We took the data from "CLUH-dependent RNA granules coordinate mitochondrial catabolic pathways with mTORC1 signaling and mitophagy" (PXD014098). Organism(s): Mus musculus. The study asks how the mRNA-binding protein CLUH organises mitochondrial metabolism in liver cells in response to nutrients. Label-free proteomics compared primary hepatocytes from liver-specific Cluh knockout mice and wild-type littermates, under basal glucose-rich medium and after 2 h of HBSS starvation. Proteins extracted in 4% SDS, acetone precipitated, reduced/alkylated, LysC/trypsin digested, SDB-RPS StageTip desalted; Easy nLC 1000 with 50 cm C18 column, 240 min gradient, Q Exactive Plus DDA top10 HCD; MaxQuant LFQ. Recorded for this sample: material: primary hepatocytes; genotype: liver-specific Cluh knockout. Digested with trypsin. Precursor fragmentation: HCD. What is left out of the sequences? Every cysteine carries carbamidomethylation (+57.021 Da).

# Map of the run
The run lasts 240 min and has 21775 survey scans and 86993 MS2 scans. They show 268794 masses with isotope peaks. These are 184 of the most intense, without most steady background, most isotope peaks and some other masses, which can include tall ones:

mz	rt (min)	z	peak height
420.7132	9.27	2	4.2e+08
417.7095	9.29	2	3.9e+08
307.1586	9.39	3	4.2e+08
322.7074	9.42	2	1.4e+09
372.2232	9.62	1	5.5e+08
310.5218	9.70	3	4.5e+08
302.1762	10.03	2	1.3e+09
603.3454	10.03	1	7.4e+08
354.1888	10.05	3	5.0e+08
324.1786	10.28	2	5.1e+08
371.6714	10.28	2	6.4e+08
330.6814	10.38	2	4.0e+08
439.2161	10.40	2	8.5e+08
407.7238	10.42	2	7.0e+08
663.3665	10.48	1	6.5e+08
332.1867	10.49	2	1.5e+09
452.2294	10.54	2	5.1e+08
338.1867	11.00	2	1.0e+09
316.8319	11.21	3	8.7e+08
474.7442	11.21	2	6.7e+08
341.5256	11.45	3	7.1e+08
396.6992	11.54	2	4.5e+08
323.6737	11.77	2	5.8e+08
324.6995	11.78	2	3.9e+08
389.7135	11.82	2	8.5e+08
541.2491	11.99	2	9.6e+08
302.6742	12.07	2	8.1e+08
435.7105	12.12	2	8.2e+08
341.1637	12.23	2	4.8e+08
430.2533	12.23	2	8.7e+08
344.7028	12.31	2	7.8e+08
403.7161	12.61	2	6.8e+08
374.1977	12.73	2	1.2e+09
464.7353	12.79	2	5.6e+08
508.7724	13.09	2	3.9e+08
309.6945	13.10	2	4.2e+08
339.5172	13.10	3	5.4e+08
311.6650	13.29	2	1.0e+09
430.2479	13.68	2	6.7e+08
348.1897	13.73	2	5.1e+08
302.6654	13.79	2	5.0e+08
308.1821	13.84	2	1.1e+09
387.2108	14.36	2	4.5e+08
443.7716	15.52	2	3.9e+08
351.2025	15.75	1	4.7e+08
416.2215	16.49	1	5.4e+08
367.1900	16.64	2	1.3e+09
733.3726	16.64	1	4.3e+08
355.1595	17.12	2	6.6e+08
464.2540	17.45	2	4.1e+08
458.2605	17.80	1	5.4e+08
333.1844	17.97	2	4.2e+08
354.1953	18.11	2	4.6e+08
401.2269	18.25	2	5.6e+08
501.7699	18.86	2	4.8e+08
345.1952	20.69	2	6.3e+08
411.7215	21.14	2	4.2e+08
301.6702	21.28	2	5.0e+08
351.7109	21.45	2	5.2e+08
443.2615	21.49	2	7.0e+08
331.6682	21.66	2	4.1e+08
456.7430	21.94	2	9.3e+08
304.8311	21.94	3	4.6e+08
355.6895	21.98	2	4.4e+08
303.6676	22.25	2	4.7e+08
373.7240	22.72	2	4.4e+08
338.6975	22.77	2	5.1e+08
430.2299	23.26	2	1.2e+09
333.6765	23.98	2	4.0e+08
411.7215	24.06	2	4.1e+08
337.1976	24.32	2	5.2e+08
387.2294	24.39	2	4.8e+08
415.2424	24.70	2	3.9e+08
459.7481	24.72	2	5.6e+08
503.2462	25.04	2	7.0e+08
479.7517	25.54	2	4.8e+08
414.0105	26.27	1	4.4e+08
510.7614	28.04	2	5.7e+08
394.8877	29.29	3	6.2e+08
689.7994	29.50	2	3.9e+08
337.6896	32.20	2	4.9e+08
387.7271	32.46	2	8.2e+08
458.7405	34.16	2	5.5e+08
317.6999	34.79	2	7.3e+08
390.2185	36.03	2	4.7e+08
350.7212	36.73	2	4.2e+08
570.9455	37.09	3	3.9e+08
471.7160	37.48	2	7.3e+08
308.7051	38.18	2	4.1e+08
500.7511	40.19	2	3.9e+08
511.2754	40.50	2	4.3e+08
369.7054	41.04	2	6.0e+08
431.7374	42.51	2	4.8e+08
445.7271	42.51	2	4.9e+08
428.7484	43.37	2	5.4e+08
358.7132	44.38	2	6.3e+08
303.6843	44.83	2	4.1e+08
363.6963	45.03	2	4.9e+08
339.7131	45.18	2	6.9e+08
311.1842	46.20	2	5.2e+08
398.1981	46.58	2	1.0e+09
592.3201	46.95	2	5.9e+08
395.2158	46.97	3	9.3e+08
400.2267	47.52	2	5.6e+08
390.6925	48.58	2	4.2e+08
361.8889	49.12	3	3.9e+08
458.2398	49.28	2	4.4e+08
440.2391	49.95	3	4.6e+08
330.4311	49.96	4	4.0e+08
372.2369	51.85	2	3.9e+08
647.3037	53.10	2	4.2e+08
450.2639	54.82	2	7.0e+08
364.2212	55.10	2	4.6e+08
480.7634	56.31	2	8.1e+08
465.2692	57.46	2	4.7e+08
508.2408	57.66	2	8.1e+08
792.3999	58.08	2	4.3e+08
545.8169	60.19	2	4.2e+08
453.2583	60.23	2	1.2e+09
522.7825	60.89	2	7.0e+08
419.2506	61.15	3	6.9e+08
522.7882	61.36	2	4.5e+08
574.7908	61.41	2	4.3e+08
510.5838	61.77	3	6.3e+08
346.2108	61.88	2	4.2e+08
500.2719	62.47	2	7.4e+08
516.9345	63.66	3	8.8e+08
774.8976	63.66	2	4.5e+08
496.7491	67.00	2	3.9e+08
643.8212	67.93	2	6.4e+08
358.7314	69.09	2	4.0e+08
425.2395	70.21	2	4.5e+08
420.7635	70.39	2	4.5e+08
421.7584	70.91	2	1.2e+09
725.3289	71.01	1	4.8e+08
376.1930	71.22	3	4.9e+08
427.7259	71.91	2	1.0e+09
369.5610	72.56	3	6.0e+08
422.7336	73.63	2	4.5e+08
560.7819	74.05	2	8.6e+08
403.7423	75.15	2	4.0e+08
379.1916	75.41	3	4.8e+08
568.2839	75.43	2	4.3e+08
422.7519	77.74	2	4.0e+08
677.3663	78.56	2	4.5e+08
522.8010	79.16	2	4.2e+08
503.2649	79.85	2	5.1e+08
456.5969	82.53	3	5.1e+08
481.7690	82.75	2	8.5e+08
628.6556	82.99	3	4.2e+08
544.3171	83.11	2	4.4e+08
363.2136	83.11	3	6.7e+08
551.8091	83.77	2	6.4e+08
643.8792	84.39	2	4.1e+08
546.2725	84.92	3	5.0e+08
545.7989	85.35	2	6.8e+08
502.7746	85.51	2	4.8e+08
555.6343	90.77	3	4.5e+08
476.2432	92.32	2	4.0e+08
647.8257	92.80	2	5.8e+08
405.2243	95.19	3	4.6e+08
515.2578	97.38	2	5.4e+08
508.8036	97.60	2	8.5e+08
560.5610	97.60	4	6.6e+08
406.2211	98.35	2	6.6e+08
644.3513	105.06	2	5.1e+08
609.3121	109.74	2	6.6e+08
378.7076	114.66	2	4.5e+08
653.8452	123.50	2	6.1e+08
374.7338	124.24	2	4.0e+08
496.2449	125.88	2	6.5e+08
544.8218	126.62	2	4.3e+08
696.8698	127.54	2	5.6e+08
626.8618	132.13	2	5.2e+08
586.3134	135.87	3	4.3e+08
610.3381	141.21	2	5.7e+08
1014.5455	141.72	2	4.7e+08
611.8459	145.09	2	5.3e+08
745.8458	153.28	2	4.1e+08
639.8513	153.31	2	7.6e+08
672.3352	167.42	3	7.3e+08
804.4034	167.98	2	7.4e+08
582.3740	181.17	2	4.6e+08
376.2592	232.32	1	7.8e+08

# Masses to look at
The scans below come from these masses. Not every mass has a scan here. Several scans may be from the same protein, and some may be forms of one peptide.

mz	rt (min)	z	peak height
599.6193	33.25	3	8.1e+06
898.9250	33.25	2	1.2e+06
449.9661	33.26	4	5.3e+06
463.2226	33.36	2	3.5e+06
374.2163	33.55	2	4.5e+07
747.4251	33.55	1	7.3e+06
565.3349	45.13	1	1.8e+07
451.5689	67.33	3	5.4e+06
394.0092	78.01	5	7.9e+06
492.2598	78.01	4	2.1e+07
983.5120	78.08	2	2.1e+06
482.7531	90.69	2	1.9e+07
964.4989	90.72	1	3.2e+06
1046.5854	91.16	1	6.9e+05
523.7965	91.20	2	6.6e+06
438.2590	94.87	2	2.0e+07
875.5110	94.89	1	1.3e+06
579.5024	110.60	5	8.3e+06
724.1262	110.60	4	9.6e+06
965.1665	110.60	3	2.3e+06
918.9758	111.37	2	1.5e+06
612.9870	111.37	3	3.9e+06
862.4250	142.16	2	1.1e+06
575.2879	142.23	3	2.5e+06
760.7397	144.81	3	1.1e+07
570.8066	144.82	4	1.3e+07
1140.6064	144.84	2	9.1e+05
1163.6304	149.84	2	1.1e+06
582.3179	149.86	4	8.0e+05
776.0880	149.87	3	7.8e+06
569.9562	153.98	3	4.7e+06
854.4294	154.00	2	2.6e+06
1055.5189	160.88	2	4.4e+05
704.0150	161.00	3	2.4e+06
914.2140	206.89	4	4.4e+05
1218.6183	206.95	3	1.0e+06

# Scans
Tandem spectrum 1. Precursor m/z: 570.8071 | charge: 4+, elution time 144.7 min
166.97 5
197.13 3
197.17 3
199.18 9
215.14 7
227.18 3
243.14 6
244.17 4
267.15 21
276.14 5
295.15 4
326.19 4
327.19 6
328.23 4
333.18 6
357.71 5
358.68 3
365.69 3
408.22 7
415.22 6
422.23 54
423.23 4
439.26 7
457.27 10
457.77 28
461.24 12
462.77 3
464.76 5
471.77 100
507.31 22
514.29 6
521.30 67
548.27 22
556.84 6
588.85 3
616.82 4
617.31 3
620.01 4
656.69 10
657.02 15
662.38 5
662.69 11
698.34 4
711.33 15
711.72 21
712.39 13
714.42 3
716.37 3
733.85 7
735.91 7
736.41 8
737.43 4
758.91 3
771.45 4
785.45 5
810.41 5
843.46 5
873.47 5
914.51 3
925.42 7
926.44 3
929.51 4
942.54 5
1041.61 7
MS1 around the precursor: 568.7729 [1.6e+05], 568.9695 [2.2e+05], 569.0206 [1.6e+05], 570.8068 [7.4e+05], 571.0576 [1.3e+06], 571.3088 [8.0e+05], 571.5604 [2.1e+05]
Peak annotations: 333.18 y3 +GEK, 461.24 y5 +GA, 548.27 y6 +S, 711.33 y7 +Y, 810.41 y8 +V, 925.42 y9 +D, 616.82 y12²⁺ +PPI, 758.91 y14²⁺ +RK, 929.51 y17²⁺ +LLD, 620.01 y17³⁺, 662.69 y18³⁺ +Q, 711.72 y19³⁺ +F, 295.15 b2 +FF, 735.91 b12²⁺, 785.45 b13²⁺ +V, 267.15 a2, 423.23 internal-PPID, 736.41 b12²⁺ iso1
Rank 1: FFQLLDRKPPIDVYSGAGEK
Estimated probability: 99%
From: Bile salt export pump (Abcb11, Q9QY30)

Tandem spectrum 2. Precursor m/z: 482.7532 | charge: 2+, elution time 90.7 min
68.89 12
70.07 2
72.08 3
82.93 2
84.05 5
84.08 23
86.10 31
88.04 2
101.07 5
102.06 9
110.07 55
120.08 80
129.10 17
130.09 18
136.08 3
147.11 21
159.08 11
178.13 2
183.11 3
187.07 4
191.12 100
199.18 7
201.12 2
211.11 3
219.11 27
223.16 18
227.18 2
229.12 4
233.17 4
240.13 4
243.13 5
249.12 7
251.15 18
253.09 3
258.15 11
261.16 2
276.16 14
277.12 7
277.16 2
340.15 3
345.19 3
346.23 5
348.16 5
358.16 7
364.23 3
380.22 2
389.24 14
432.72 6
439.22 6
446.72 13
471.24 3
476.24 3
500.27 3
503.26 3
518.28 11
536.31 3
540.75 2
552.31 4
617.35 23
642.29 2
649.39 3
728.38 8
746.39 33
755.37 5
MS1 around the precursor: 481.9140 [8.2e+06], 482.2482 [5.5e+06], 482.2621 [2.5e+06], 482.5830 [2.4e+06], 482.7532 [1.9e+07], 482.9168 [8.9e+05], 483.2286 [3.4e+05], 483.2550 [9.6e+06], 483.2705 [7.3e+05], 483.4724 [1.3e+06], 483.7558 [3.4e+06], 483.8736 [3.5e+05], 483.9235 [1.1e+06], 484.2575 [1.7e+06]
Peak annotations: 147.11 y1 +K, 276.16 y2 +E, 389.24 y3 +L, 518.28 y4 +E, 617.35 y5 +V, 746.39 y6 +E, 219.11 b2 +AF, 348.16 b3 +E, 129.10 y1-H2O, 130.09 y1-NH3, 258.15 y2-H2O, 500.27 y4-H2O, 728.38 y6-H2O, 191.12 a2, 201.12 internal-EV-CO, 211.11 internal-EV-H2O, 229.12 internal-EV, 243.13 internal-EL, 249.12 internal-FE-CO, 277.12 internal-FE, 340.15 internal-EVE-H2O, 358.16 internal-EVE, 471.24 internal-EVEL, 72.08 imm V, 84.05 imm E-H2O, 84.08 imm K-NH3, 86.10 imm L/I, 102.06 imm E, 120.08 imm F
Rank 1: AFEVELEK
Estimated probability: 99%
From: Bile salt export pump (Abcb11, Q9QY30)

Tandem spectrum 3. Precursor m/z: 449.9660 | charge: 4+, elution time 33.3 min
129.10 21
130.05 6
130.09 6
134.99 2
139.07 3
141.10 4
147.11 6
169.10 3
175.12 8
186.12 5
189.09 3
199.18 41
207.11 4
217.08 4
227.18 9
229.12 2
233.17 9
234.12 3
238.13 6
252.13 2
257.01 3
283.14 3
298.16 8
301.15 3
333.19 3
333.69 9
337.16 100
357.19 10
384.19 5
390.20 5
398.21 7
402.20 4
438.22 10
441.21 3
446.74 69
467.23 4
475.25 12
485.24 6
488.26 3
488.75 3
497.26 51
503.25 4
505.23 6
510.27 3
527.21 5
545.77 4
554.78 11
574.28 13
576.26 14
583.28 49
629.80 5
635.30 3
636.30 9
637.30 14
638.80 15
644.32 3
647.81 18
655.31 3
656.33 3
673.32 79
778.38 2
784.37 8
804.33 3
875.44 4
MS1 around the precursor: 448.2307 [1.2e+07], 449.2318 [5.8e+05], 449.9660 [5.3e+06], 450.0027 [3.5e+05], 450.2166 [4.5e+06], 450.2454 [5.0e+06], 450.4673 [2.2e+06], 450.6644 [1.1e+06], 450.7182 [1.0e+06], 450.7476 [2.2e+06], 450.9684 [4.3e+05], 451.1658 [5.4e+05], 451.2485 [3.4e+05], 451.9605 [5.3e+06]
Peak annotations: 175.12 y1 +R, 510.27 y4 +TFS, 333.69 y5²⁺ +R, 398.21 y6²⁺ +E, 446.74 y7²⁺ +P, 298.16 y7³⁺, 497.26 y8²⁺ +T, 554.78 y9²⁺ +D, 583.28 y10²⁺ +G, 647.81 y11²⁺ +E, 186.12 b2 +GK, 301.15 b3 +D, 402.20 b4 +T, 503.25 b5 +T, 804.33 b8 +EGD, 778.38 y6-NH3, 875.44 y7-NH3, 438.22 y7-NH3²⁺, 488.26 y8-H2O²⁺, 488.75 y8-NH3²⁺, 545.77 y9-H2O²⁺, 574.28 y10-H2O²⁺, 638.80 y11-H2O²⁺, 169.10 b2-NH3, 283.14 b3-H2O, 384.19 b4-H2O, 485.24 b5-H2O, 189.09 internal-DT-CO, 217.08 internal-DT
Rank 1: GKDTTEGDTPERTFSR
Estimated probability: 99%
From: Bile salt export pump (Abcb11, Q9QY30)
Likely co-fragmented peptide: LIPADNEK, charge 2, m/z 450.25; its peaks: 147.11 y1, 227.18 b2, 390.20 y3, 505.23 y4, 576.26 y5, 673.32 y6

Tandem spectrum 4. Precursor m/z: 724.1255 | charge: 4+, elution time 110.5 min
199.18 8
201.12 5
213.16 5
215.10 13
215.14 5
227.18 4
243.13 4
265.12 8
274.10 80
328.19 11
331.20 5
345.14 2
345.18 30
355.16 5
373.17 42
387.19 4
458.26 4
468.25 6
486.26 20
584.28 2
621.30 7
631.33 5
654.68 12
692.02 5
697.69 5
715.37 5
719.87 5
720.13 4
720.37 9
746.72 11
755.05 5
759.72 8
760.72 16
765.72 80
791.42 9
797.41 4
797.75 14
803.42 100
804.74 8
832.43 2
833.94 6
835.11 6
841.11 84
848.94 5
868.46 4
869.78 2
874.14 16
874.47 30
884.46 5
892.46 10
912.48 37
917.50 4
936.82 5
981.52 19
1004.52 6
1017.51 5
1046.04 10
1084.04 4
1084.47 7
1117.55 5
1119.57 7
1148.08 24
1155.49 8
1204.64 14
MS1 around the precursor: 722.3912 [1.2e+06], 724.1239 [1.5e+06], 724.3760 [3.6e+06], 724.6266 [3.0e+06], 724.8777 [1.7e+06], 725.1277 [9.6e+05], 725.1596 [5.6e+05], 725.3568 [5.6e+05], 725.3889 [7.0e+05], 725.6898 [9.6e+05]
Peak annotations: 833.94 y14²⁺, 981.52 y17²⁺ +HGT, 654.68 y17³⁺, 1046.04 y18²⁺ +E, 697.69 y18³⁺, 1119.57 y19²⁺ +F, 746.72 y19³⁺, 1148.08 y20²⁺ +G, 765.72 y20³⁺, 841.11 y22³⁺ +II, 874.14 y23³⁺ +V, 912.48 y24³⁺ +D, 274.10 b3 +SAD, 373.17 b4 +V, 486.26 b5 +I, 355.16 b4-H2O, 468.25 b5-H2O, 345.18 a4, 458.26 a5, 719.87 precursor-NH3⁴⁺, 199.18 internal-II-CO, 213.16 internal-VI, 215.10 internal-DV, 215.14 internal-EL-CO, 227.18 internal-II, 243.13 internal-EL, 328.19 internal-DVI, 874.47 y23³⁺ iso1
Rank 1: SADVIIGFEHGTAVERGTHEELLERK
Estimated probability: 90%
From: Bile salt export pump (Abcb11, Q9QY30)

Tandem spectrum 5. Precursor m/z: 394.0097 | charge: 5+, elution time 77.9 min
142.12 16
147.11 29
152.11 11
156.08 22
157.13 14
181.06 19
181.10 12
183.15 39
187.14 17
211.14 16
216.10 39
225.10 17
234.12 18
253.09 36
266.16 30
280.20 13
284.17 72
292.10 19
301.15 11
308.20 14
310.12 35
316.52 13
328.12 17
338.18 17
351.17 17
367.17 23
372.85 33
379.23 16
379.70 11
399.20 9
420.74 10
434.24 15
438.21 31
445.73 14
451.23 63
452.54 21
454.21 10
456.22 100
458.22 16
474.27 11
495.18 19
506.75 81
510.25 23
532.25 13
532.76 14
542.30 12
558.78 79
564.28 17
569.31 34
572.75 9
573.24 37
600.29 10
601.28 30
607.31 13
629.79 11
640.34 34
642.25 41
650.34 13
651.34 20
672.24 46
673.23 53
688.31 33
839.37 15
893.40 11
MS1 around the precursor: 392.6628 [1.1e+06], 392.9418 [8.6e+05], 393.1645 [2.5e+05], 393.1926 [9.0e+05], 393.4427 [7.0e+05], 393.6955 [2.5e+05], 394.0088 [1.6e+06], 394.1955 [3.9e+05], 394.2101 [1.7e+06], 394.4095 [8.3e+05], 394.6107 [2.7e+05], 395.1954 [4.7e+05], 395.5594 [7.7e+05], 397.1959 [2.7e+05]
Peak annotations: 147.11 y1 +K, 284.17 y2 +H, 399.20 y3 +D, 456.22 y4 +G, 569.31 y5 +I, 640.34 y6 +A, 474.27 y9²⁺ +PPL, 316.52 y9³⁺, 216.10 b2 +SQ, 445.73 b8²⁺, 510.25 b9²⁺ +E, 558.78 b10²⁺ +P, 372.85 b10³⁺, 607.31 b11²⁺ +P, 266.16 y2-H2O, 438.21 y4-H2O, 308.20 internal-PPL, 310.12 internal-GDH, 338.18 internal-LSH, 379.23 internal-PPLA
Rank 1: SQLSHLSHEPPLAIGDHK
Estimated probability: 99%
From: Bile salt export pump (Abcb11, Q9QY30)

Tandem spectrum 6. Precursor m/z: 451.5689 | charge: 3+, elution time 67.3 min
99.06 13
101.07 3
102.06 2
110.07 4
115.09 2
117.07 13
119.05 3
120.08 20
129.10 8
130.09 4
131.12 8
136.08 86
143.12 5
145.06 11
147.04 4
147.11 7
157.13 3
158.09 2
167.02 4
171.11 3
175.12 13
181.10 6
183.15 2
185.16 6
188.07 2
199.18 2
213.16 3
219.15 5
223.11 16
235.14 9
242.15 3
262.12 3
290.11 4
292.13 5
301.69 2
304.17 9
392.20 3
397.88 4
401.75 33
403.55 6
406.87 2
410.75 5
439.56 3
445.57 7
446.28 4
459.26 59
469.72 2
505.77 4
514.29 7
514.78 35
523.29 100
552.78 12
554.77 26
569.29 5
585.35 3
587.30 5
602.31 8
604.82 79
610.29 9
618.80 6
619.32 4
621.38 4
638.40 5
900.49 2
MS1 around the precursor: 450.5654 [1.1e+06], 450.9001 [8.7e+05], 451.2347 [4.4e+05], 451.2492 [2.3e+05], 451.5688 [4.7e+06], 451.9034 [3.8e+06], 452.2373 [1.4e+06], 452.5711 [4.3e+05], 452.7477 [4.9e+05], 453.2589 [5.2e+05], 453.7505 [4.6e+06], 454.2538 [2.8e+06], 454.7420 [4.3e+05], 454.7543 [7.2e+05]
Peak annotations: 175.12 y1 +R, 446.28 y4 +ASI, 301.69 y5²⁺ +R, 401.75 y7²⁺ +SL, 459.26 y8²⁺ +D, 523.29 y9²⁺ +Q, 604.82 y10²⁺ +Y, 403.55 y10³⁺, 145.06 b2 +GS, 158.09 y1-NH3, 585.35 y5-NH3, 900.49 y8-NH3, 514.29 y9-H2O²⁺, 514.78 y9-NH3²⁺, 290.11 b3-H2O, 117.07 a2, 445.57 precursor-H2O³⁺, 292.13 internal-YQ, 101.07 imm Q, 136.08 imm Y
Rank 1: GSYQDSLRASIR
Estimated probability: 99%
From: Bile salt export pump (Abcb11, Q9QY30)

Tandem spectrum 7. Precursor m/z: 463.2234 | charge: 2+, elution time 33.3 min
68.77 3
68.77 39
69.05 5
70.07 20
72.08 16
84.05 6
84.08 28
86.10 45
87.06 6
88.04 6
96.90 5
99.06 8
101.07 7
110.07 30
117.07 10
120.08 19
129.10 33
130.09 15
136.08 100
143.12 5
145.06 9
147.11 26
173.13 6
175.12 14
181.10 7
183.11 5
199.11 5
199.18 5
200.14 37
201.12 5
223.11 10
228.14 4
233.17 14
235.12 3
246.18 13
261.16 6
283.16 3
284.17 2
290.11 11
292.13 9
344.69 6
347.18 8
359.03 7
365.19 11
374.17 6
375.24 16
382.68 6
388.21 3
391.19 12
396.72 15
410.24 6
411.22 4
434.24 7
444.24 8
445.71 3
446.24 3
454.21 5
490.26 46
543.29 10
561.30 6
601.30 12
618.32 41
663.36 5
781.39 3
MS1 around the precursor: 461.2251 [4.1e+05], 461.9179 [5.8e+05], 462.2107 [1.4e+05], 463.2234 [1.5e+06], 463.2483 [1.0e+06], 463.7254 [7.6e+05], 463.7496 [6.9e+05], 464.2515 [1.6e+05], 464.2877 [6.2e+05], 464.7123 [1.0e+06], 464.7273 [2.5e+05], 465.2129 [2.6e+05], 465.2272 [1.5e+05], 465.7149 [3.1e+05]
Relative to scan 6, the neutral mass is about 427.25 Da lighter. The peaks in common include that scan's b2 and y1. Shifted by that mass, divided by the ion's charge: that scan's y10²⁺ to 391.19 (y6²⁺ here).
Peak annotations: 175.12 y1 +R, 375.24 y3 +SL, 490.26 y4 +D, 618.32 y5 +Q, 781.39 y6 +Y, 391.19 y6²⁺, 145.06 b2 +GS, 601.30 y5-NH3, 382.68 y6-NH3²⁺, 290.11 b3-H2O, 117.07 a2, 454.21 precursor-H2O²⁺, 84.05 imm Q-NH3, 86.10 imm L/I, 88.04 imm D, 101.07 imm Q, 136.08 imm Y
Rank 1: GSYQDSLR
Estimated probability: 99%
From: Bile salt export pump (Abcb11, Q9QY30)

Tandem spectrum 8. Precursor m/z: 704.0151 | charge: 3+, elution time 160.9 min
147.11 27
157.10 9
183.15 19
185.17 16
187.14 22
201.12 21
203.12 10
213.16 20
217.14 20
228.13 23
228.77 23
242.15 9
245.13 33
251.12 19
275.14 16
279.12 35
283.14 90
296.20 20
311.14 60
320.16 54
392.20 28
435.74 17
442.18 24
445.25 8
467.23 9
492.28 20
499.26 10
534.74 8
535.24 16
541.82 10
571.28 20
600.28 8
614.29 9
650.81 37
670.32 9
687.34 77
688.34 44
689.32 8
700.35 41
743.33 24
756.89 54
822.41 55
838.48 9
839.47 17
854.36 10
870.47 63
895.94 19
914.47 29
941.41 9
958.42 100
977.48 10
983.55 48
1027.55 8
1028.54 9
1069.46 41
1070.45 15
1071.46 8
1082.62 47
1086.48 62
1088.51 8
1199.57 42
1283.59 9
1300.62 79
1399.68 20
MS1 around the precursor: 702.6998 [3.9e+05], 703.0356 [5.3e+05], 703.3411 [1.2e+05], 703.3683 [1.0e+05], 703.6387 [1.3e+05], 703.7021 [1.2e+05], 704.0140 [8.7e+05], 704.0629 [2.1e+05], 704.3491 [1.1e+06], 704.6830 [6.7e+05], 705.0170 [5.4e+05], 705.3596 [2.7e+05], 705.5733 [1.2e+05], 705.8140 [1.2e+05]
Peak annotations: 147.11 y1 +K, 499.26 y4 +NTH, 614.29 y5 +D, 743.33 y6 +E, 958.42 y8 +SQ, 1086.48 y9 +Q, 1199.57 y10 +L, 600.28 y10²⁺, 1300.62 y11 +T, 650.81 y11²⁺, 1399.68 y12 +V, 700.35 y12²⁺, 756.89 y13²⁺ +L, 822.41 y14²⁺ +M, 895.94 y15²⁺ +F, 977.48 y16²⁺ +Y, 157.10 b2 +GV, 320.16 b3 +Y, 467.23 b4 +F, 854.36 y7-NH3, 1069.46 y9-NH3, 534.74 y9-H2O²⁺, 535.24 y9-NH3²⁺, 1283.59 y11-NH3, 185.17 internal-LV-CO, 201.12 internal-VT, 213.16 internal-LV, 217.14 internal-ML-CO, 242.15 internal-LQ, 245.13 internal-ML, 251.12 internal-FM-CO, 279.12 internal-FM, 283.14 internal-YF-CO, 311.14 internal-YF, 392.20 internal-FML, 442.18 internal-YFM, 445.25 internal-MLVT
Rank 1: GVYFMLVTLQSQEDNTHK
Estimated probability: 99%
From: Bile salt export pump (Abcb11, Q9QY30)

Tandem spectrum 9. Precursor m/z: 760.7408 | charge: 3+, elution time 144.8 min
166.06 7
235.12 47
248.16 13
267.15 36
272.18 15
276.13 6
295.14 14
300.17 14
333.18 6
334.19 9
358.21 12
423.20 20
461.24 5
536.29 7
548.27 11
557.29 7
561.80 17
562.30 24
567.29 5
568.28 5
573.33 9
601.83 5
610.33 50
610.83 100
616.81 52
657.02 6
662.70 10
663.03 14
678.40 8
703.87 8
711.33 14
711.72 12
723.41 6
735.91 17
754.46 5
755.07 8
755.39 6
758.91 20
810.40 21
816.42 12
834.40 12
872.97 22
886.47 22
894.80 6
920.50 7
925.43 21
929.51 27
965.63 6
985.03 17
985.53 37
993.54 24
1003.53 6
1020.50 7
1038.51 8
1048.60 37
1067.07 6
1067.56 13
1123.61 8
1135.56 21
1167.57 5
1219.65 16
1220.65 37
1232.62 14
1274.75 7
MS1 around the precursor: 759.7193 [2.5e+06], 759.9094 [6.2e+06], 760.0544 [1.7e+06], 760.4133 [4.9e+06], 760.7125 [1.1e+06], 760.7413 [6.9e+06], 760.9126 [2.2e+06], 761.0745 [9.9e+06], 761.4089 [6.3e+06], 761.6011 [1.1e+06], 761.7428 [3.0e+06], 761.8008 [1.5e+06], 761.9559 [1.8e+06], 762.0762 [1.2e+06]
The same neutral mass as scan 1, in a different charge state and at about the same time. The peaks in common include scan 1's y7, y8, y9, y12²⁺, y14²⁺, y17²⁺, y18³⁺ and y19³⁺.
Peak annotations: 333.18 y3 +GEK, 461.24 y5 +GA, 548.27 y6 +S, 711.33 y7 +Y, 810.40 y8 +V, 925.43 y9 +D, 1038.51 y10 +I, 1135.56 y11 +P, 1232.62 y12 +P, 616.81 y12²⁺, 758.91 y14²⁺ +RK, 816.42 y15²⁺ +D, 872.97 y16²⁺ +L, 929.51 y17²⁺ +L, 993.54 y18²⁺ +Q, 662.70 y18³⁺, 1067.07 y19²⁺ +F, 711.72 y19³⁺, 295.14 b2 +FF, 423.20 b3 +Q, 536.29 b4 +L, 920.50 b7 +LDR, 1048.60 b8 +K, 573.33 b9²⁺ +P, 678.40 b11²⁺ +PI, 735.91 b12²⁺ +D, 1020.50 y10-H2O, 985.03 y18-NH3²⁺, 267.15 a2, 755.07 precursor-NH3³⁺, 276.13 internal-FQ, 663.03 y18³⁺ iso1, 1067.56 y19²⁺ iso1
Rank 1: FFQLLDRKPPIDVYSGAGEK
Estimated probability: 99%
From: Bile salt export pump (Abcb11, Q9QY30)
Likely co-fragmented peptide: IWPHVYSFLQTK, charge 2, m/z 759.91; its peaks: 248.16 y2, 300.17 b2, 723.41 y6, 886.47 y7, 985.53 y8, 1219.65 y10

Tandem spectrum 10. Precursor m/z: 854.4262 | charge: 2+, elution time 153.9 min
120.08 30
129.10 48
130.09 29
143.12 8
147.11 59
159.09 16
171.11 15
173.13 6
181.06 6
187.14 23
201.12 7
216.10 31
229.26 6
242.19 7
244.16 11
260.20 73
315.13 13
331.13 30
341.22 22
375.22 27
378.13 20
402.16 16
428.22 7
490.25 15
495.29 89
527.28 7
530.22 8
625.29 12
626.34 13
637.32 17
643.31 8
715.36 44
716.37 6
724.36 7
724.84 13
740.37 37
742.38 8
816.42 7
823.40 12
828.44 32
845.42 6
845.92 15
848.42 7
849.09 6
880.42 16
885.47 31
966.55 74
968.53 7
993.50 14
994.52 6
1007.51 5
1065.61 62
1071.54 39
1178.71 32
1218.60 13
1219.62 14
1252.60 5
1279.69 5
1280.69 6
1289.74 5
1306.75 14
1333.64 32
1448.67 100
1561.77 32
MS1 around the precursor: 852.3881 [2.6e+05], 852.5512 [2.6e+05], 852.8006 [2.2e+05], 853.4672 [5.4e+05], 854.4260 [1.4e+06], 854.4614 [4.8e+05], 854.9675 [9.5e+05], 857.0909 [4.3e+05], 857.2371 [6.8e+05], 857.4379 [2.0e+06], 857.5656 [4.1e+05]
Peak annotations: 147.11 y1 +K, 260.20 y2 +L, 375.22 y3 +D, 490.25 y4 +D, 637.32 y5 +F, 823.40 y6 +W, 880.42 y7 +G, 993.50 y8 +I, 715.36 b6, 828.44 b7 +I, 885.47 b8 +G, 1071.54 b9 +W, 1218.60 b10 +F, 1333.64 b11 +D, 1448.67 b12 +D, 724.84 b12²⁺, 1561.77 b13 +L, 129.10 y1-H2O, 130.09 y1-NH3, 242.19 y2-H2O, 845.42 precursor-H2O²⁺, 845.92 precursor-NH3²⁺, 143.12 internal-IG-CO, 171.11 internal-IG, 378.13 internal-FDD, 120.08 imm F, 159.09 imm W, 1219.62 b10 iso1
Rank 1: AMLRQDIGWFDDLK
Estimated probability: 90%
From: Bile salt export pump (Abcb11, Q9QY30)
Likely co-fragmented peptide: SQDAQLVLLNMPGPPK, charge 2, m/z 854.46; its peaks: 216.10 b2, 244.16 y2, 331.13 b3, 341.22 y3, 402.16 b4, 495.29 y5, 530.22 b5, 626.34 y6, 643.31 b6, 740.37 y7, 742.38 b7, 966.55 y9, 1065.61 y10, 1178.71 y11

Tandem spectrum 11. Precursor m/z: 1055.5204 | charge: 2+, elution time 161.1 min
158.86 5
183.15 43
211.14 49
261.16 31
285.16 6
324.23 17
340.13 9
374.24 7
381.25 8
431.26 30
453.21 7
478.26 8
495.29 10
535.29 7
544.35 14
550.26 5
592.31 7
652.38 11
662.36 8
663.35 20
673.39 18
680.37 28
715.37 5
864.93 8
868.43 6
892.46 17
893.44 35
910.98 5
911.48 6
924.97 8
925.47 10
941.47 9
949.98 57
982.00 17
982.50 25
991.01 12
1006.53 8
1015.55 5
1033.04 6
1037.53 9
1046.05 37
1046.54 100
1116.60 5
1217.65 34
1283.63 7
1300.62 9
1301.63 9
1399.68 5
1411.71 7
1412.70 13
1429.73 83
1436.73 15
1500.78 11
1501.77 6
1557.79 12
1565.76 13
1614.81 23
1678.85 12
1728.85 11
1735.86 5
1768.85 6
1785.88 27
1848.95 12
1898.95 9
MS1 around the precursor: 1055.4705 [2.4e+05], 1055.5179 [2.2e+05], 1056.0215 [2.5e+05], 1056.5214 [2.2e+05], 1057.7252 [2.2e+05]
Peak annotations: 1300.62 y11, 1399.68 y12 +V, 911.48 b8, 893.44 b8-H2O, 1006.53 b9-H2O, 1301.63 y11 iso1
Rank 1: GVYFMLVTLQSQEDNTHK
Estimated probability: 60%
From: Bile salt export pump (Abcb11, Q9QY30), if the peptide is right

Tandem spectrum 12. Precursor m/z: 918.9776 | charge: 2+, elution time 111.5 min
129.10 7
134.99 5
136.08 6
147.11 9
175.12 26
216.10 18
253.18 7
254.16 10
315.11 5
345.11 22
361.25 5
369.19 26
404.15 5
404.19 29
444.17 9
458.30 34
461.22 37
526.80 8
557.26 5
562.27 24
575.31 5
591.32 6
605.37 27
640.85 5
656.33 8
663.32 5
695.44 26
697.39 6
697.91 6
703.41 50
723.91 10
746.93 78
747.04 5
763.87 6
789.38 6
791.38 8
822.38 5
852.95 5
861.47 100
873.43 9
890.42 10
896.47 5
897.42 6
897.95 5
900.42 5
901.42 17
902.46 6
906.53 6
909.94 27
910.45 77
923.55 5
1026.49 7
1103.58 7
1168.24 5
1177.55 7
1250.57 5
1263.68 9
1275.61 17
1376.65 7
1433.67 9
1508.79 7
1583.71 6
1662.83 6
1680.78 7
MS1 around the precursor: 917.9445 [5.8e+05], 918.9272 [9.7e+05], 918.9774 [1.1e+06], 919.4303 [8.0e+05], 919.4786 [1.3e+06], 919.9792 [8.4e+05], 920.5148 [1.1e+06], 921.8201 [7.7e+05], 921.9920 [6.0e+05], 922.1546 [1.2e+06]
Peak annotations: 175.12 y1 +R, 695.44 y6, 923.55 y8 +VE, 526.80 y9²⁺ +E, 591.32 y10²⁺ +E, 640.85 y11²⁺ +V, 697.39 y12²⁺ +L, 746.93 y13²⁺ +V, 861.47 y15²⁺ +ND, 345.11 b3 +DND, 444.17 b4 +V, 557.26 b5 +L, 656.33 b6 +V, 1662.83 b15, 906.53 y8-NH3, 1263.68 y11-NH3, 852.95 y15-NH3²⁺
Rank 1: DNDVLVEEVEPAPVRR
Estimated probability: 99%
From: Bile salt export pump (Abcb11, Q9QY30)

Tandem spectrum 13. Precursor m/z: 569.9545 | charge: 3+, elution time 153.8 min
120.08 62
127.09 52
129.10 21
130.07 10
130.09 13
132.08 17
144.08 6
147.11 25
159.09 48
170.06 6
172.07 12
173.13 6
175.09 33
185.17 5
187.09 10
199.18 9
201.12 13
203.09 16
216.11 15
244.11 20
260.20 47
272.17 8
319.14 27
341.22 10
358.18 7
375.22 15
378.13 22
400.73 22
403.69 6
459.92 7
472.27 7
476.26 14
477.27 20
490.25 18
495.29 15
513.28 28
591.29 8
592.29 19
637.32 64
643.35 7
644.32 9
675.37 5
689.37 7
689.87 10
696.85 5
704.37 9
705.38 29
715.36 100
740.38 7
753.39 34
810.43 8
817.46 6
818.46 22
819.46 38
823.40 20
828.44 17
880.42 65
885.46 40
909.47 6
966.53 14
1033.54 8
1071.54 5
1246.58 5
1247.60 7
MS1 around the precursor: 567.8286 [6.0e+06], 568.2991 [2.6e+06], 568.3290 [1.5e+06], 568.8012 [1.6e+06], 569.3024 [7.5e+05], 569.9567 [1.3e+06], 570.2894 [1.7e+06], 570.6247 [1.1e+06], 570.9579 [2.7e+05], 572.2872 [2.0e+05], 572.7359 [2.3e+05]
Same neutral mass as scan 10, at another charge and at about the same time. Shared peaks include scan 10's b9, y1, y2, y3, y4, y5, y6 and y7.
Peak annotations: 147.11 y1 +K, 260.20 y2 +L, 375.22 y3 +D, 490.25 y4 +D, 637.32 y5 +F, 823.40 y6 +W, 880.42 y7 +G, 696.85 y11²⁺, 753.39 y12²⁺ +L, 203.09 b2 +AM, 472.27 b4 +LR, 715.36 b6 +QD, 358.18 b6²⁺, 828.44 b7 +I, 885.46 b8 +G, 1071.54 b9 +W, 129.10 y1-H2O, 130.09 y1-NH3, 403.69 y6-NH3²⁺, 810.43 b7-H2O, 175.09 a2, 216.11 internal-GW-CO, 244.11 internal-GW, 378.13 internal-FDD, 513.28 internal-LRQD, 120.08 imm F, 159.09 imm W
Rank 1: AMLRQDIGWFDDLK
Estimated probability: 99%
From: Bile salt export pump (Abcb11, Q9QY30)

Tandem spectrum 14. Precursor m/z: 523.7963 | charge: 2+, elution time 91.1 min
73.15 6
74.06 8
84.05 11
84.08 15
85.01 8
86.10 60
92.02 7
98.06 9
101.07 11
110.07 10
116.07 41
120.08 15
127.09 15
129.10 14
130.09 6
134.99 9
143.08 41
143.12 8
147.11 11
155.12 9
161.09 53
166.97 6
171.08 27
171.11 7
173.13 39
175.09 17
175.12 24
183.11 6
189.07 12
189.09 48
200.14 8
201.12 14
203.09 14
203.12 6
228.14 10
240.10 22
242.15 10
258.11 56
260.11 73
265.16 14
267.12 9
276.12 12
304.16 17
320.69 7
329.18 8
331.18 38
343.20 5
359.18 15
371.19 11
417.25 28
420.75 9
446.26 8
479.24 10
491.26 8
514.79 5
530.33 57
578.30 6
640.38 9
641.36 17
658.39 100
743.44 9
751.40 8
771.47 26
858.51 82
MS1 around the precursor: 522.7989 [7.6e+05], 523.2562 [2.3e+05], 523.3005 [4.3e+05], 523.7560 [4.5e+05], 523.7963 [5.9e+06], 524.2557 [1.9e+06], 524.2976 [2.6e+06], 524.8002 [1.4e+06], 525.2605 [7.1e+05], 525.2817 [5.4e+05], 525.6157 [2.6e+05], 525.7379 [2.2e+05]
Peak annotations: 175.12 y1 +R, 304.16 y2 +E, 417.25 y3 +L, 530.33 y4 +L, 658.39 y5 +Q, 771.47 y6 +I, 858.51 y7 +S, 189.09 b2 +ST, 276.12 b3 +S, 743.44 b7, 640.38 y5-H2O, 641.36 y5-NH3, 320.69 y5-H2O²⁺, 420.75 y7-H2O²⁺, 171.08 b2-H2O, 258.11 b3-H2O, 371.19 b4-H2O, 161.09 a2, 514.79 precursor-H2O²⁺, 173.13 internal-SI-CO, 183.11 internal-SI-H2O, 201.12 internal-SI, 242.15 internal-IQ, 329.18 internal-SIQ, 74.06 imm T, 84.05 imm E-H2O, 86.10 imm L/I, 101.07 imm Q
Rank 1: STSIQLLER
Estimated probability: 99%
From: Bile salt export pump (Abcb11, Q9QY30)

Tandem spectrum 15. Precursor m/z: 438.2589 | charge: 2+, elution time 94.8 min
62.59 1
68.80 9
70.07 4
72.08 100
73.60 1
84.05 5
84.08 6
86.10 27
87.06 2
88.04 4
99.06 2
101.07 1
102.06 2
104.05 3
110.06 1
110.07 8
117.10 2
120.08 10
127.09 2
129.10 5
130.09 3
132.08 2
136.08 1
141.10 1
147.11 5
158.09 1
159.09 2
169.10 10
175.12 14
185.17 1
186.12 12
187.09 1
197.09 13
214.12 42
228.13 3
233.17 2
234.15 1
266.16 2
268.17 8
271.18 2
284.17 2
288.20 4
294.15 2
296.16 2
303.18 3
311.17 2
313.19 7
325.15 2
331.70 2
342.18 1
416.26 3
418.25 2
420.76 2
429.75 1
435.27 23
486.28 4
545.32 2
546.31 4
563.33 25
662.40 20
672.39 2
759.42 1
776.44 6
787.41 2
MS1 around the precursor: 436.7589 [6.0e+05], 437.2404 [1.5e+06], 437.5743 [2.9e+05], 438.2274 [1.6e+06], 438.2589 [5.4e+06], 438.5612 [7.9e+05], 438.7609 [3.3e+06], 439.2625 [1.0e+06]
Peak annotations: 175.12 y1 +R, 288.20 y2 +L, 435.27 y3 +F, 563.33 y4 +Q, 662.40 y5 +V, 331.70 y5²⁺, 776.44 y6 +N, 214.12 b2 +VN, 313.19 b3 +V, 158.09 y1-NH3, 271.18 y2-NH3, 418.25 y3-NH3, 545.32 y4-H2O, 546.31 y4-NH3, 759.42 y6-NH3, 197.09 b2-NH3, 296.16 b3-NH3, 186.12 a2, 429.75 precursor-NH3²⁺, 228.13 internal-VQ, 342.18 internal-NVQ, 72.08 imm V, 84.05 imm Q-NH3, 86.10 imm L/I, 87.06 imm N, 101.07 imm Q, 120.08 imm F
Rank 1: VNVQFLR
Estimated probability: 99%
From: Bile salt export pump (Abcb11, Q9QY30)

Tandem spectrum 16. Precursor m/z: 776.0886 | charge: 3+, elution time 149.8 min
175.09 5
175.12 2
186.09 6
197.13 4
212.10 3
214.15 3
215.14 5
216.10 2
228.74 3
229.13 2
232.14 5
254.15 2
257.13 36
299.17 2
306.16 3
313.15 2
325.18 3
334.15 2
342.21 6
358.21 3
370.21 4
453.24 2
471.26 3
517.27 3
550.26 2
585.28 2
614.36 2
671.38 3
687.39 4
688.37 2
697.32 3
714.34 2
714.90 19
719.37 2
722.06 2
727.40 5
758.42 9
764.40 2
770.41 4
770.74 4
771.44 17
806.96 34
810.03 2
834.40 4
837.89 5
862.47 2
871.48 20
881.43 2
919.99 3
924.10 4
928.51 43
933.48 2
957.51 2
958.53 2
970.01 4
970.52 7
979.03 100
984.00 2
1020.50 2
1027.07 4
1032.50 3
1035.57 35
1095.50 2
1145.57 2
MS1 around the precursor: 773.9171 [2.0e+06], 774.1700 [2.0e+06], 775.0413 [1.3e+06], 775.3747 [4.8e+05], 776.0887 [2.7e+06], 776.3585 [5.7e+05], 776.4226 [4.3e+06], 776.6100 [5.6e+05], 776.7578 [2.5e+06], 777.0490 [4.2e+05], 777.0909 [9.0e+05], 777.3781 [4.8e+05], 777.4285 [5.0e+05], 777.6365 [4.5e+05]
Peak annotations: 175.12 y1 +R, 232.14 y2 +G, 517.27 y5 +GVE, 687.39 y7 +GI, 758.42 y8 +A, 958.53 y10 +TV, 614.36 y12²⁺ +IR, 671.38 y13²⁺ +N, 714.90 y14²⁺ +S, 771.44 y15²⁺ +L, 806.96 y16²⁺ +A, 871.48 y17²⁺ +E, 928.51 y18²⁺ +N, 979.03 y19²⁺ +T, 1035.57 y20²⁺ +I, 257.13 b3 +AGQ, 370.21 b4 +I, 471.26 b5 +T, 714.34 b7 +NE, 862.47 y17-H2O²⁺, 919.99 y18-NH3²⁺, 970.52 y19-NH3²⁺, 453.24 b5-H2O, 697.32 b7-NH3, 881.43 b9-NH3, 229.13 a3, 342.21 a4, 770.41 precursor-NH3³⁺, 186.09 internal-GQ, 197.13 internal-IT-H2O, 215.14 internal-IT, 216.10 internal-TN, 299.17 internal-GQI
Rank 1: AGQITNEALSNIRTVAGIGVEGR
Estimated probability: 99%
From: Bile salt export pump (Abcb11, Q9QY30)

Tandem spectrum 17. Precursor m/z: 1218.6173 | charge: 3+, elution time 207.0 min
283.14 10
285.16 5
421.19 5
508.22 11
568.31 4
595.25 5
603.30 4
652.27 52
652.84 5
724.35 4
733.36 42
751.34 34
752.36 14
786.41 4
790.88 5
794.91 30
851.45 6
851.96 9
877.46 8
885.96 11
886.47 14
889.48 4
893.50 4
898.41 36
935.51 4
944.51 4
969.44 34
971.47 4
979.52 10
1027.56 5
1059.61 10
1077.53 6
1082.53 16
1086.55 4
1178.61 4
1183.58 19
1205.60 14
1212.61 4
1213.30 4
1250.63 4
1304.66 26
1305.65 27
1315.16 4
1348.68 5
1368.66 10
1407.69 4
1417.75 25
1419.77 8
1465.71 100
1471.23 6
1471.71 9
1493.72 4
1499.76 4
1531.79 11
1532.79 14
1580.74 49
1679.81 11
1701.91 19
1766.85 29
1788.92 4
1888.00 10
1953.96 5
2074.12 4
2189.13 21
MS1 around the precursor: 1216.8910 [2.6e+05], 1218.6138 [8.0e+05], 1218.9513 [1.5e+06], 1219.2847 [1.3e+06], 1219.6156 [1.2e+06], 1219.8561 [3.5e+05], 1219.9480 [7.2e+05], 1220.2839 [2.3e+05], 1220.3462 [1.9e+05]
Peak annotations: 421.19 y4, 508.22 y5 +S, 595.25 y6 +S, 652.27 y7 +G, 751.34 y8 +V, 898.41 y9 +F, 969.44 y10 +A, 1082.53 y11 +L, 1183.58 y12 +T, 1368.66 y14 +GQ, 1465.71 y15 +P, 733.36 y15²⁺, 1580.74 y16 +D, 790.88 y16²⁺, 1679.81 y17 +V, 1766.85 y18 +S, 1077.53 b9, 1205.60 b10 +Q, 603.30 b10²⁺, 1304.66 b11 +V, 652.84 b11²⁺, 1417.75 b12 +L, 1531.79 b13 +N, 794.91 b14²⁺ +G, 1701.91 b15 +L, 851.45 b15²⁺, 1788.92 b16 +S, 1888.00 b17 +V, 944.51 b17²⁺, 2074.12 b19 +SV, 2189.13 b20 +D, 724.35 y15-H2O²⁺, 786.41 b14-NH3²⁺, 885.96 b16-H2O²⁺, 886.47 b16-NH3²⁺, 935.51 b17-H2O²⁺, 979.52 b18-NH3²⁺, 1086.55 b20-NH3²⁺, 1212.61 precursor-H2O³⁺, 283.14 internal-PGQ, 285.16 internal-LNG, 568.31 internal-PGQTLA, 851.96 b15²⁺ iso1, 1532.79 b13 iso1
Rank 1: FTYPSRPDIQVLNGLSVSVDPGQTLAFVGSSGCGK
Estimated probability: 99%
From: Bile salt export pump (Abcb11, Q9QY30)

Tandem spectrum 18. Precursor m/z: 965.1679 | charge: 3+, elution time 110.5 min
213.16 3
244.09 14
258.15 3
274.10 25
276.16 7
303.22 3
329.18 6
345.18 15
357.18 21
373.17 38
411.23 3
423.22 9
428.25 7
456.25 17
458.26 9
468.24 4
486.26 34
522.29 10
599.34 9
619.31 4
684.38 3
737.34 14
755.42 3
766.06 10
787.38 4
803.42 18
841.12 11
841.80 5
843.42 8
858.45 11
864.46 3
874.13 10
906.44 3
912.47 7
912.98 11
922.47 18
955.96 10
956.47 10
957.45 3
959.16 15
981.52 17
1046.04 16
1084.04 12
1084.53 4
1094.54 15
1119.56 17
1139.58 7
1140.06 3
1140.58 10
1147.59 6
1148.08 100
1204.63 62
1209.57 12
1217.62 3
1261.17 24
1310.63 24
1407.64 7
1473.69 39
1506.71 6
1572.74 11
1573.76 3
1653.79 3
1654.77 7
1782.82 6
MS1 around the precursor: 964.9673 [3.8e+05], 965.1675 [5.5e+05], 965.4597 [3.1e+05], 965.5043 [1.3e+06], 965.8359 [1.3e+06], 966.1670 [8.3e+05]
Same neutral mass as scan 4, in a different charge state and at about the same time. The peaks in common include scan 4's b4, b5, y17²⁺, y18²⁺, y19²⁺, y20²⁺, y23³⁺ and y24³⁺.
Peak annotations: 303.22 y2 +RK, 684.38 y11²⁺, 912.98 y16²⁺, 981.52 y17²⁺ +H, 1046.04 y18²⁺ +E, 1119.56 y19²⁺ +F, 1148.08 y20²⁺ +G, 1204.63 y21²⁺ +I, 1261.17 y22²⁺ +I, 874.13 y23³⁺ +V, 912.47 y24³⁺ +D, 274.10 b3 +SAD, 373.17 b4 +V, 486.26 b5 +I, 599.34 b6 +I, 1139.58 y20-NH3²⁺, 468.24 b5-H2O, 345.18 a4, 458.26 a5, 959.16 precursor-H2O³⁺, 213.16 internal-VI, 329.18 internal-GTAV
Rank 1: SADVIIGFEHGTAVERGTHEELLERK
Estimated probability: 90%
From: Bile salt export pump (Abcb11, Q9QY30)

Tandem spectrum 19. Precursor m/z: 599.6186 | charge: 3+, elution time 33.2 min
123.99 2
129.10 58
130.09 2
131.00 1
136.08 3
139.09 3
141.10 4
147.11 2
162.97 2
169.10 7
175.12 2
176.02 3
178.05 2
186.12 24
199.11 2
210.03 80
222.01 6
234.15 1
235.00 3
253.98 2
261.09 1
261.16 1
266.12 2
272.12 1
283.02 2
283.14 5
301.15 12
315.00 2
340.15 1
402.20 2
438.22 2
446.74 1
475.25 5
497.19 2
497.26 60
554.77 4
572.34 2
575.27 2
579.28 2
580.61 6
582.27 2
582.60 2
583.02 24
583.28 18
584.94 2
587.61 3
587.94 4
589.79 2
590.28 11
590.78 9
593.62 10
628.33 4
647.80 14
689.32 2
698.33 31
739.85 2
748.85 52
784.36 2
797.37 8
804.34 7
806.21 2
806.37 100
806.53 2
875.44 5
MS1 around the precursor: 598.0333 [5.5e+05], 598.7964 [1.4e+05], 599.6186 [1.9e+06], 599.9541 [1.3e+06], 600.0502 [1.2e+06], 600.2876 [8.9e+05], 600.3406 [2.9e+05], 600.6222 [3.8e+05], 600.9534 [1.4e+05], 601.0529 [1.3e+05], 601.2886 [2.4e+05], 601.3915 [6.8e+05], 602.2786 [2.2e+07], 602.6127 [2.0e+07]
Same neutral mass as scan 3, at another charge and at about the same time. Recurring here: that scan's b4, b8, y1, y7²⁺, y8²⁺, y9²⁺, y10²⁺ and y11²⁺.
Peak annotations: 175.12 y1 +R, 446.74 y7²⁺, 497.26 y8²⁺ +T, 554.77 y9²⁺ +D, 583.28 y10²⁺ +G, 647.80 y11²⁺ +E, 698.33 y12²⁺ +T, 748.85 y13²⁺ +T, 806.37 y14²⁺ +D, 580.61 y15³⁺ +K, 186.12 b2 +GK, 301.15 b3 +D, 402.20 b4 +T, 804.34 b8, 875.44 y7-NH3, 438.22 y7-NH3²⁺, 739.85 y13-H2O²⁺, 797.37 y14-H2O²⁺, 169.10 b2-NH3, 283.14 b3-H2O, 593.62 precursor-H2O³⁺, 199.11 internal-TP
Rank 1: GKDTTEGDTPERTFSR
Estimated probability: 99%
From: Bile salt export pump (Abcb11, Q9QY30)

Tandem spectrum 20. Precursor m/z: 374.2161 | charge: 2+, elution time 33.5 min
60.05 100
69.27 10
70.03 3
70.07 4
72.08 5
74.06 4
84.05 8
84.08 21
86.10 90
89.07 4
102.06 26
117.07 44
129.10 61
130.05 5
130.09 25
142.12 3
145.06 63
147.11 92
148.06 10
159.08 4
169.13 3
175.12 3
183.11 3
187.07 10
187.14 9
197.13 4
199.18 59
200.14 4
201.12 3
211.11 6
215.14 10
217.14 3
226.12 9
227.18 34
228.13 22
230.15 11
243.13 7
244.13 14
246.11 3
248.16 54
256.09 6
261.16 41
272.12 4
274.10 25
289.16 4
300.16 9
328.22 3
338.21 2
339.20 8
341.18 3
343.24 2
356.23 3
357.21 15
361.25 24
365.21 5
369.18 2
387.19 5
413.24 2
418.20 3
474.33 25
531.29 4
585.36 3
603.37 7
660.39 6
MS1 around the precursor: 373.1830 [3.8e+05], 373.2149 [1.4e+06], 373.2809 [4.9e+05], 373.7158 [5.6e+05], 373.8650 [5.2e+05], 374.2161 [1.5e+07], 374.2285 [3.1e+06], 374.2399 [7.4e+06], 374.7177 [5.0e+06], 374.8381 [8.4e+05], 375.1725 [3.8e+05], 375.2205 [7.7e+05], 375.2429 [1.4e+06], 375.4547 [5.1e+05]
Peak annotations: 147.11 y1 +K, 248.16 y2 +T, 361.25 y3 +L, 474.33 y4 +L, 603.37 y5 +E, 660.39 y6 +G, 145.06 b2 +SG, 274.10 b3 +E, 387.19 b4 +L, 129.10 y1-H2O, 130.09 y1-NH3, 230.15 y2-H2O, 343.24 y3-H2O, 585.36 y5-H2O, 256.09 b3-H2O, 369.18 b4-H2O, 60.05 a1, 117.07 a2, 246.11 a3, 365.21 precursor-H2O²⁺, 159.08 internal-GE-CO, 187.07 internal-GE, 187.14 internal-LT-CO, 197.13 internal-LT-H2O, 199.18 internal-LL-CO, 215.14 internal-LT, 227.18 internal-LL, 243.13 internal-EL, 300.16 internal-GEL, 328.22 internal-LLT, 413.24 internal-GELL, 74.06 imm T, 84.05 imm E-H2O, 84.08 imm K-NH3, 86.10 imm L/I, 102.06 imm E
Rank 1: SGELLTK
Estimated probability: 99%
From: Bile salt export pump (Abcb11, Q9QY30)

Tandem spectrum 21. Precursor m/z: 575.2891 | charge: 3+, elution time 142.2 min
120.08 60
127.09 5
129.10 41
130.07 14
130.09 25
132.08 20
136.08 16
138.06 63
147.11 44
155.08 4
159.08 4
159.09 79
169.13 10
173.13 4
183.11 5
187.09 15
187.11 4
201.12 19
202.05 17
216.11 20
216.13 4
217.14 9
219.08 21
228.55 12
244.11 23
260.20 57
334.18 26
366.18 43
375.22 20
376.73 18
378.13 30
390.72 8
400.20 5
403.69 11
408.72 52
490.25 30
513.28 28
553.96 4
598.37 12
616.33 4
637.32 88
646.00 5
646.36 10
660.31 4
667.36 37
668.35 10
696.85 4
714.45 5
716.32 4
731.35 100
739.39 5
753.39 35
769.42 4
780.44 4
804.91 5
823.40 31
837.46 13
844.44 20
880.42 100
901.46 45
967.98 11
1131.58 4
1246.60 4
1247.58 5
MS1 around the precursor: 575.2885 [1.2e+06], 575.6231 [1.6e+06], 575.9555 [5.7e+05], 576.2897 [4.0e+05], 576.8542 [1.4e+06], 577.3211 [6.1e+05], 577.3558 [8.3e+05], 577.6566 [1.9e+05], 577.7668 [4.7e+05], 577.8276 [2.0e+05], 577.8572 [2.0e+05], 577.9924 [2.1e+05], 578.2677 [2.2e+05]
Against scan 13, the neutral mass is about 16.00 Da heavier. Shared peaks include that scan's y2, y3, y4, y5, y6, y7, y11²⁺ and y12²⁺. Shifted by that mass, divided by the ion's charge: that scan's b6 to 731.35, b6²⁺ to 366.18, b7 to 844.44, b8 to 901.46.
Peak annotations: 147.11 y1 +K, 260.20 y2 +L, 375.22 y3 +D, 490.25 y4 +D, 637.32 y5 +F, 823.40 y6 +W, 880.42 y7 +G, 696.85 y11²⁺, 753.39 y12²⁺ +L, 219.08 b2 +AM(ox), 616.33 b5 +LRQ, 731.35 b6 +D, 366.18 b6²⁺, 844.44 b7 +I, 901.46 b8 +G, 129.10 y1-H2O, 130.09 y1-NH3, 403.69 y6-NH3²⁺, 155.08 b2-CH4SO, 667.36 b6-CH4SO, 780.44 b7-CH4SO, 837.46 b8-CH4SO, 553.96 precursor-CH4SO³⁺, 216.11 internal-GW-CO, 244.11 internal-GW, 378.13 internal-FDD, 400.20 internal-RQD, 513.28 internal-LRQD, 120.08 imm F, 159.09 imm W
Rank 1: AM(ox)LRQDIGWFDDLK
Estimated probability: 99%
From: Bile salt export pump (Abcb11, Q9QY30)

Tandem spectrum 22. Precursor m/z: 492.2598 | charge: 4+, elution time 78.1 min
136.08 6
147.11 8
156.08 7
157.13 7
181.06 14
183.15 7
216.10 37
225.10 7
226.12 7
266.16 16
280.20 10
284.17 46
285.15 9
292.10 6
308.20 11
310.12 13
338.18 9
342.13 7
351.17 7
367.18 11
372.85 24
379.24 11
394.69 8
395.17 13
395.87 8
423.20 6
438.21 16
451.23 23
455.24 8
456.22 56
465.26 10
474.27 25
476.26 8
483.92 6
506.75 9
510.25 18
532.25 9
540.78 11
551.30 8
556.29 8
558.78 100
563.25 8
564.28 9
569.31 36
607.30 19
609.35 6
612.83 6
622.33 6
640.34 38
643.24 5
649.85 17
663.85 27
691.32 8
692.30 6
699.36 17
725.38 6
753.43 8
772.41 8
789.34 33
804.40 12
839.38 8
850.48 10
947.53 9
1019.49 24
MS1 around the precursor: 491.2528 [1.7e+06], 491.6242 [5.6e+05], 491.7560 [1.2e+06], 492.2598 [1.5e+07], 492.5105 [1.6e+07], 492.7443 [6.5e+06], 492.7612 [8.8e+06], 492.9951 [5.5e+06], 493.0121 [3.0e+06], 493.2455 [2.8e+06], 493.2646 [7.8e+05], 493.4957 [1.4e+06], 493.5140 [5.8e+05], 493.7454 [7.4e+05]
Same neutral mass as scan 5, at another charge and at about the same time. Shared peaks include scan 5's b10³⁺, b11²⁺, y1, y2, y4, y5, y6 and y9²⁺.
Peak annotations: 147.11 y1 +K, 284.17 y2 +H, 456.22 y4 +GD, 569.31 y5 +I, 640.34 y6 +A, 753.43 y7 +L, 850.48 y8 +P, 947.53 y9 +P, 474.27 y9²⁺, 216.10 b2 +SQ, 1019.49 b9, 510.25 b9²⁺, 558.78 b10²⁺ +P, 372.85 b10³⁺, 607.30 b11²⁺ +P, 663.85 b12²⁺ +L, 699.36 b13²⁺ +A, 266.16 y2-H2O, 438.21 y4-H2O, 551.30 y5-H2O, 622.33 y6-H2O, 465.26 y9-H2O²⁺, 225.10 internal-SH, 308.20 internal-PPL, 310.12 internal-GDH, 338.18 internal-LSH, 379.24 internal-PPLA, 423.20 internal-IGDH
Rank 1: SQLSHLSHEPPLAIGDHK
Estimated probability: 99%
From: Bile salt export pump (Abcb11, Q9QY30)

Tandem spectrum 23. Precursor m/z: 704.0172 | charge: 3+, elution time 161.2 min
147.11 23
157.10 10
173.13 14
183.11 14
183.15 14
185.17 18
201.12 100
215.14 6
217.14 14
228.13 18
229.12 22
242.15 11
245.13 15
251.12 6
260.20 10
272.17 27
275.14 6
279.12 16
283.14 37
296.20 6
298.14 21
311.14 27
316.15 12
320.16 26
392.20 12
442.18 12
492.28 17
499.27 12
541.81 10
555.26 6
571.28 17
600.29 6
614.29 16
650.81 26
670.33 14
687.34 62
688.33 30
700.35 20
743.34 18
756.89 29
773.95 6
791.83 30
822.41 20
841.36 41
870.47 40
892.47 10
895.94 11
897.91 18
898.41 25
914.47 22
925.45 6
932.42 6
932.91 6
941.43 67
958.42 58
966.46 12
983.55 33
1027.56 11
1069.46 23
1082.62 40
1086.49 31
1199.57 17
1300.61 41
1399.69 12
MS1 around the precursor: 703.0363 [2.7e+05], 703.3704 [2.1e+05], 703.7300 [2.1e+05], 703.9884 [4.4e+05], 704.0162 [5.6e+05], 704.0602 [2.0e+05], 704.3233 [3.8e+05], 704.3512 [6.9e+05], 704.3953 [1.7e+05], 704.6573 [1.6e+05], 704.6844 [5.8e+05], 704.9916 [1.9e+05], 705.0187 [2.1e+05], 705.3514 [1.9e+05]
Same precursor as scan 8 and at about the same time. Shared peaks include that scan's y10²⁺, y11, y11²⁺, y12, y12²⁺, y13²⁺, y14²⁺ and y15²⁺.
Peak annotations: 147.11 y1 +K, 499.27 y4 +NTH, 614.29 y5 +D, 743.34 y6 +E, 958.42 y8 +SQ, 1086.49 y9 +Q, 1199.57 y10 +L, 600.29 y10²⁺, 1300.61 y11 +T, 650.81 y11²⁺, 1399.69 y12 +V, 700.35 y12²⁺, 756.89 y13²⁺ +L, 822.41 y14²⁺ +M, 895.94 y15²⁺ +F, 157.10 b2 +GV, 320.16 b3 +Y, 1069.46 y9-NH3, 392.20 internal-FML, 442.18 internal-YFM, 555.26 internal-YFML
Rank 1: GVYFMLVTLQSQEDNTHK
Estimated probability: 99%
From: Bile salt export pump (Abcb11, Q9QY30)

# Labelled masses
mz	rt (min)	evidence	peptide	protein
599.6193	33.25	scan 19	GKDTTEGDTPERTFSR	Abcb11
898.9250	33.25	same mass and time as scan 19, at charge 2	GKDTTEGDTPERTFSR	Abcb11
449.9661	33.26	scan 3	GKDTTEGDTPERTFSR	Abcb11
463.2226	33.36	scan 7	GSYQDSLR	Abcb11
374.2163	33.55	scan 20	SGELLTK	Abcb11
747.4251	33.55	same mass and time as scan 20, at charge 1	SGELLTK	Abcb11
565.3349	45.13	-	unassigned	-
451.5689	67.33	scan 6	GSYQDSLRASIR	Abcb11
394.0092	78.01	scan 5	SQLSHLSHEPPLAIGDHK	Abcb11
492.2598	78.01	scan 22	SQLSHLSHEPPLAIGDHK	Abcb11
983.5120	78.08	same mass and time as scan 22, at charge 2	SQLSHLSHEPPLAIGDHK	Abcb11
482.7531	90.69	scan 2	AFEVELEK	Abcb11
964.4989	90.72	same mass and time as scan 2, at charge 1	AFEVELEK	Abcb11
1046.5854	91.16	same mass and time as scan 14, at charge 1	STSIQLLER	Abcb11
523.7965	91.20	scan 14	STSIQLLER	Abcb11
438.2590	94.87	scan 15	VNVQFLR	Abcb11
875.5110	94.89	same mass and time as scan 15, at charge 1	VNVQFLR	Abcb11
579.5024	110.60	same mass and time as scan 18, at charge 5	SADVIIGFEHGTAVERGTHEELLERK	Abcb11
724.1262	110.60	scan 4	SADVIIGFEHGTAVERGTHEELLERK	Abcb11
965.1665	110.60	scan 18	SADVIIGFEHGTAVERGTHEELLERK	Abcb11
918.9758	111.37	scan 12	DNDVLVEEVEPAPVRR	Abcb11
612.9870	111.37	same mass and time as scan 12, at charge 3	DNDVLVEEVEPAPVRR	Abcb11
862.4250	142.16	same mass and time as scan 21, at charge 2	AM(ox)LRQDIGWFDDLK	Abcb11
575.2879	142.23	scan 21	AM(ox)LRQDIGWFDDLK	Abcb11
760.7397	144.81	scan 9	FFQLLDRKPPIDVYSGAGEK	Abcb11
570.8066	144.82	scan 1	FFQLLDRKPPIDVYSGAGEK	Abcb11
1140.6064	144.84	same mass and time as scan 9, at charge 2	FFQLLDRKPPIDVYSGAGEK	Abcb11
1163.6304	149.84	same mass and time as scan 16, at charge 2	AGQITNEALSNIRTVAGIGVEGR	Abcb11
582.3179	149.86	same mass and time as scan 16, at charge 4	AGQITNEALSNIRTVAGIGVEGR	Abcb11
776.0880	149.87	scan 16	AGQITNEALSNIRTVAGIGVEGR	Abcb11
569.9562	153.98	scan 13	AMLRQDIGWFDDLK	Abcb11
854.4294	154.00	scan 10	AMLRQDIGWFDDLK	Abcb11
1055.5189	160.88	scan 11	GVYFMLVTLQSQEDNTHK (uncertain)	Abcb11, if the peptide is right
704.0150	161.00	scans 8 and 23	GVYFMLVTLQSQEDNTHK	Abcb11
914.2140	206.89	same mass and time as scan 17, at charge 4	FTYPSRPDIQVLNGLSVSVDPGQTLAFVGSSGCGK	Abcb11
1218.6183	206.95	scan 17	FTYPSRPDIQVLNGLSVSVDPGQTLAFVGSSGCGK	Abcb11

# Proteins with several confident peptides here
- Scans 1, 2, 3, 4, 5, 6, 7, 8, 9, 10, 12, 13, 14, 15, 16, 17, 18, 19, 20, 21, 22 and 23: 15 peptides of Bile salt export pump (Abcb11, Q9QY30). These scans cover residues 622-665, 671-698, 703-720, 728-743, 823-829, 838-851, 936-958, 962-969, 1051-1070, 1085-1128 and 1147-1153 of its 1321 residues. Scan 11 may belong here too.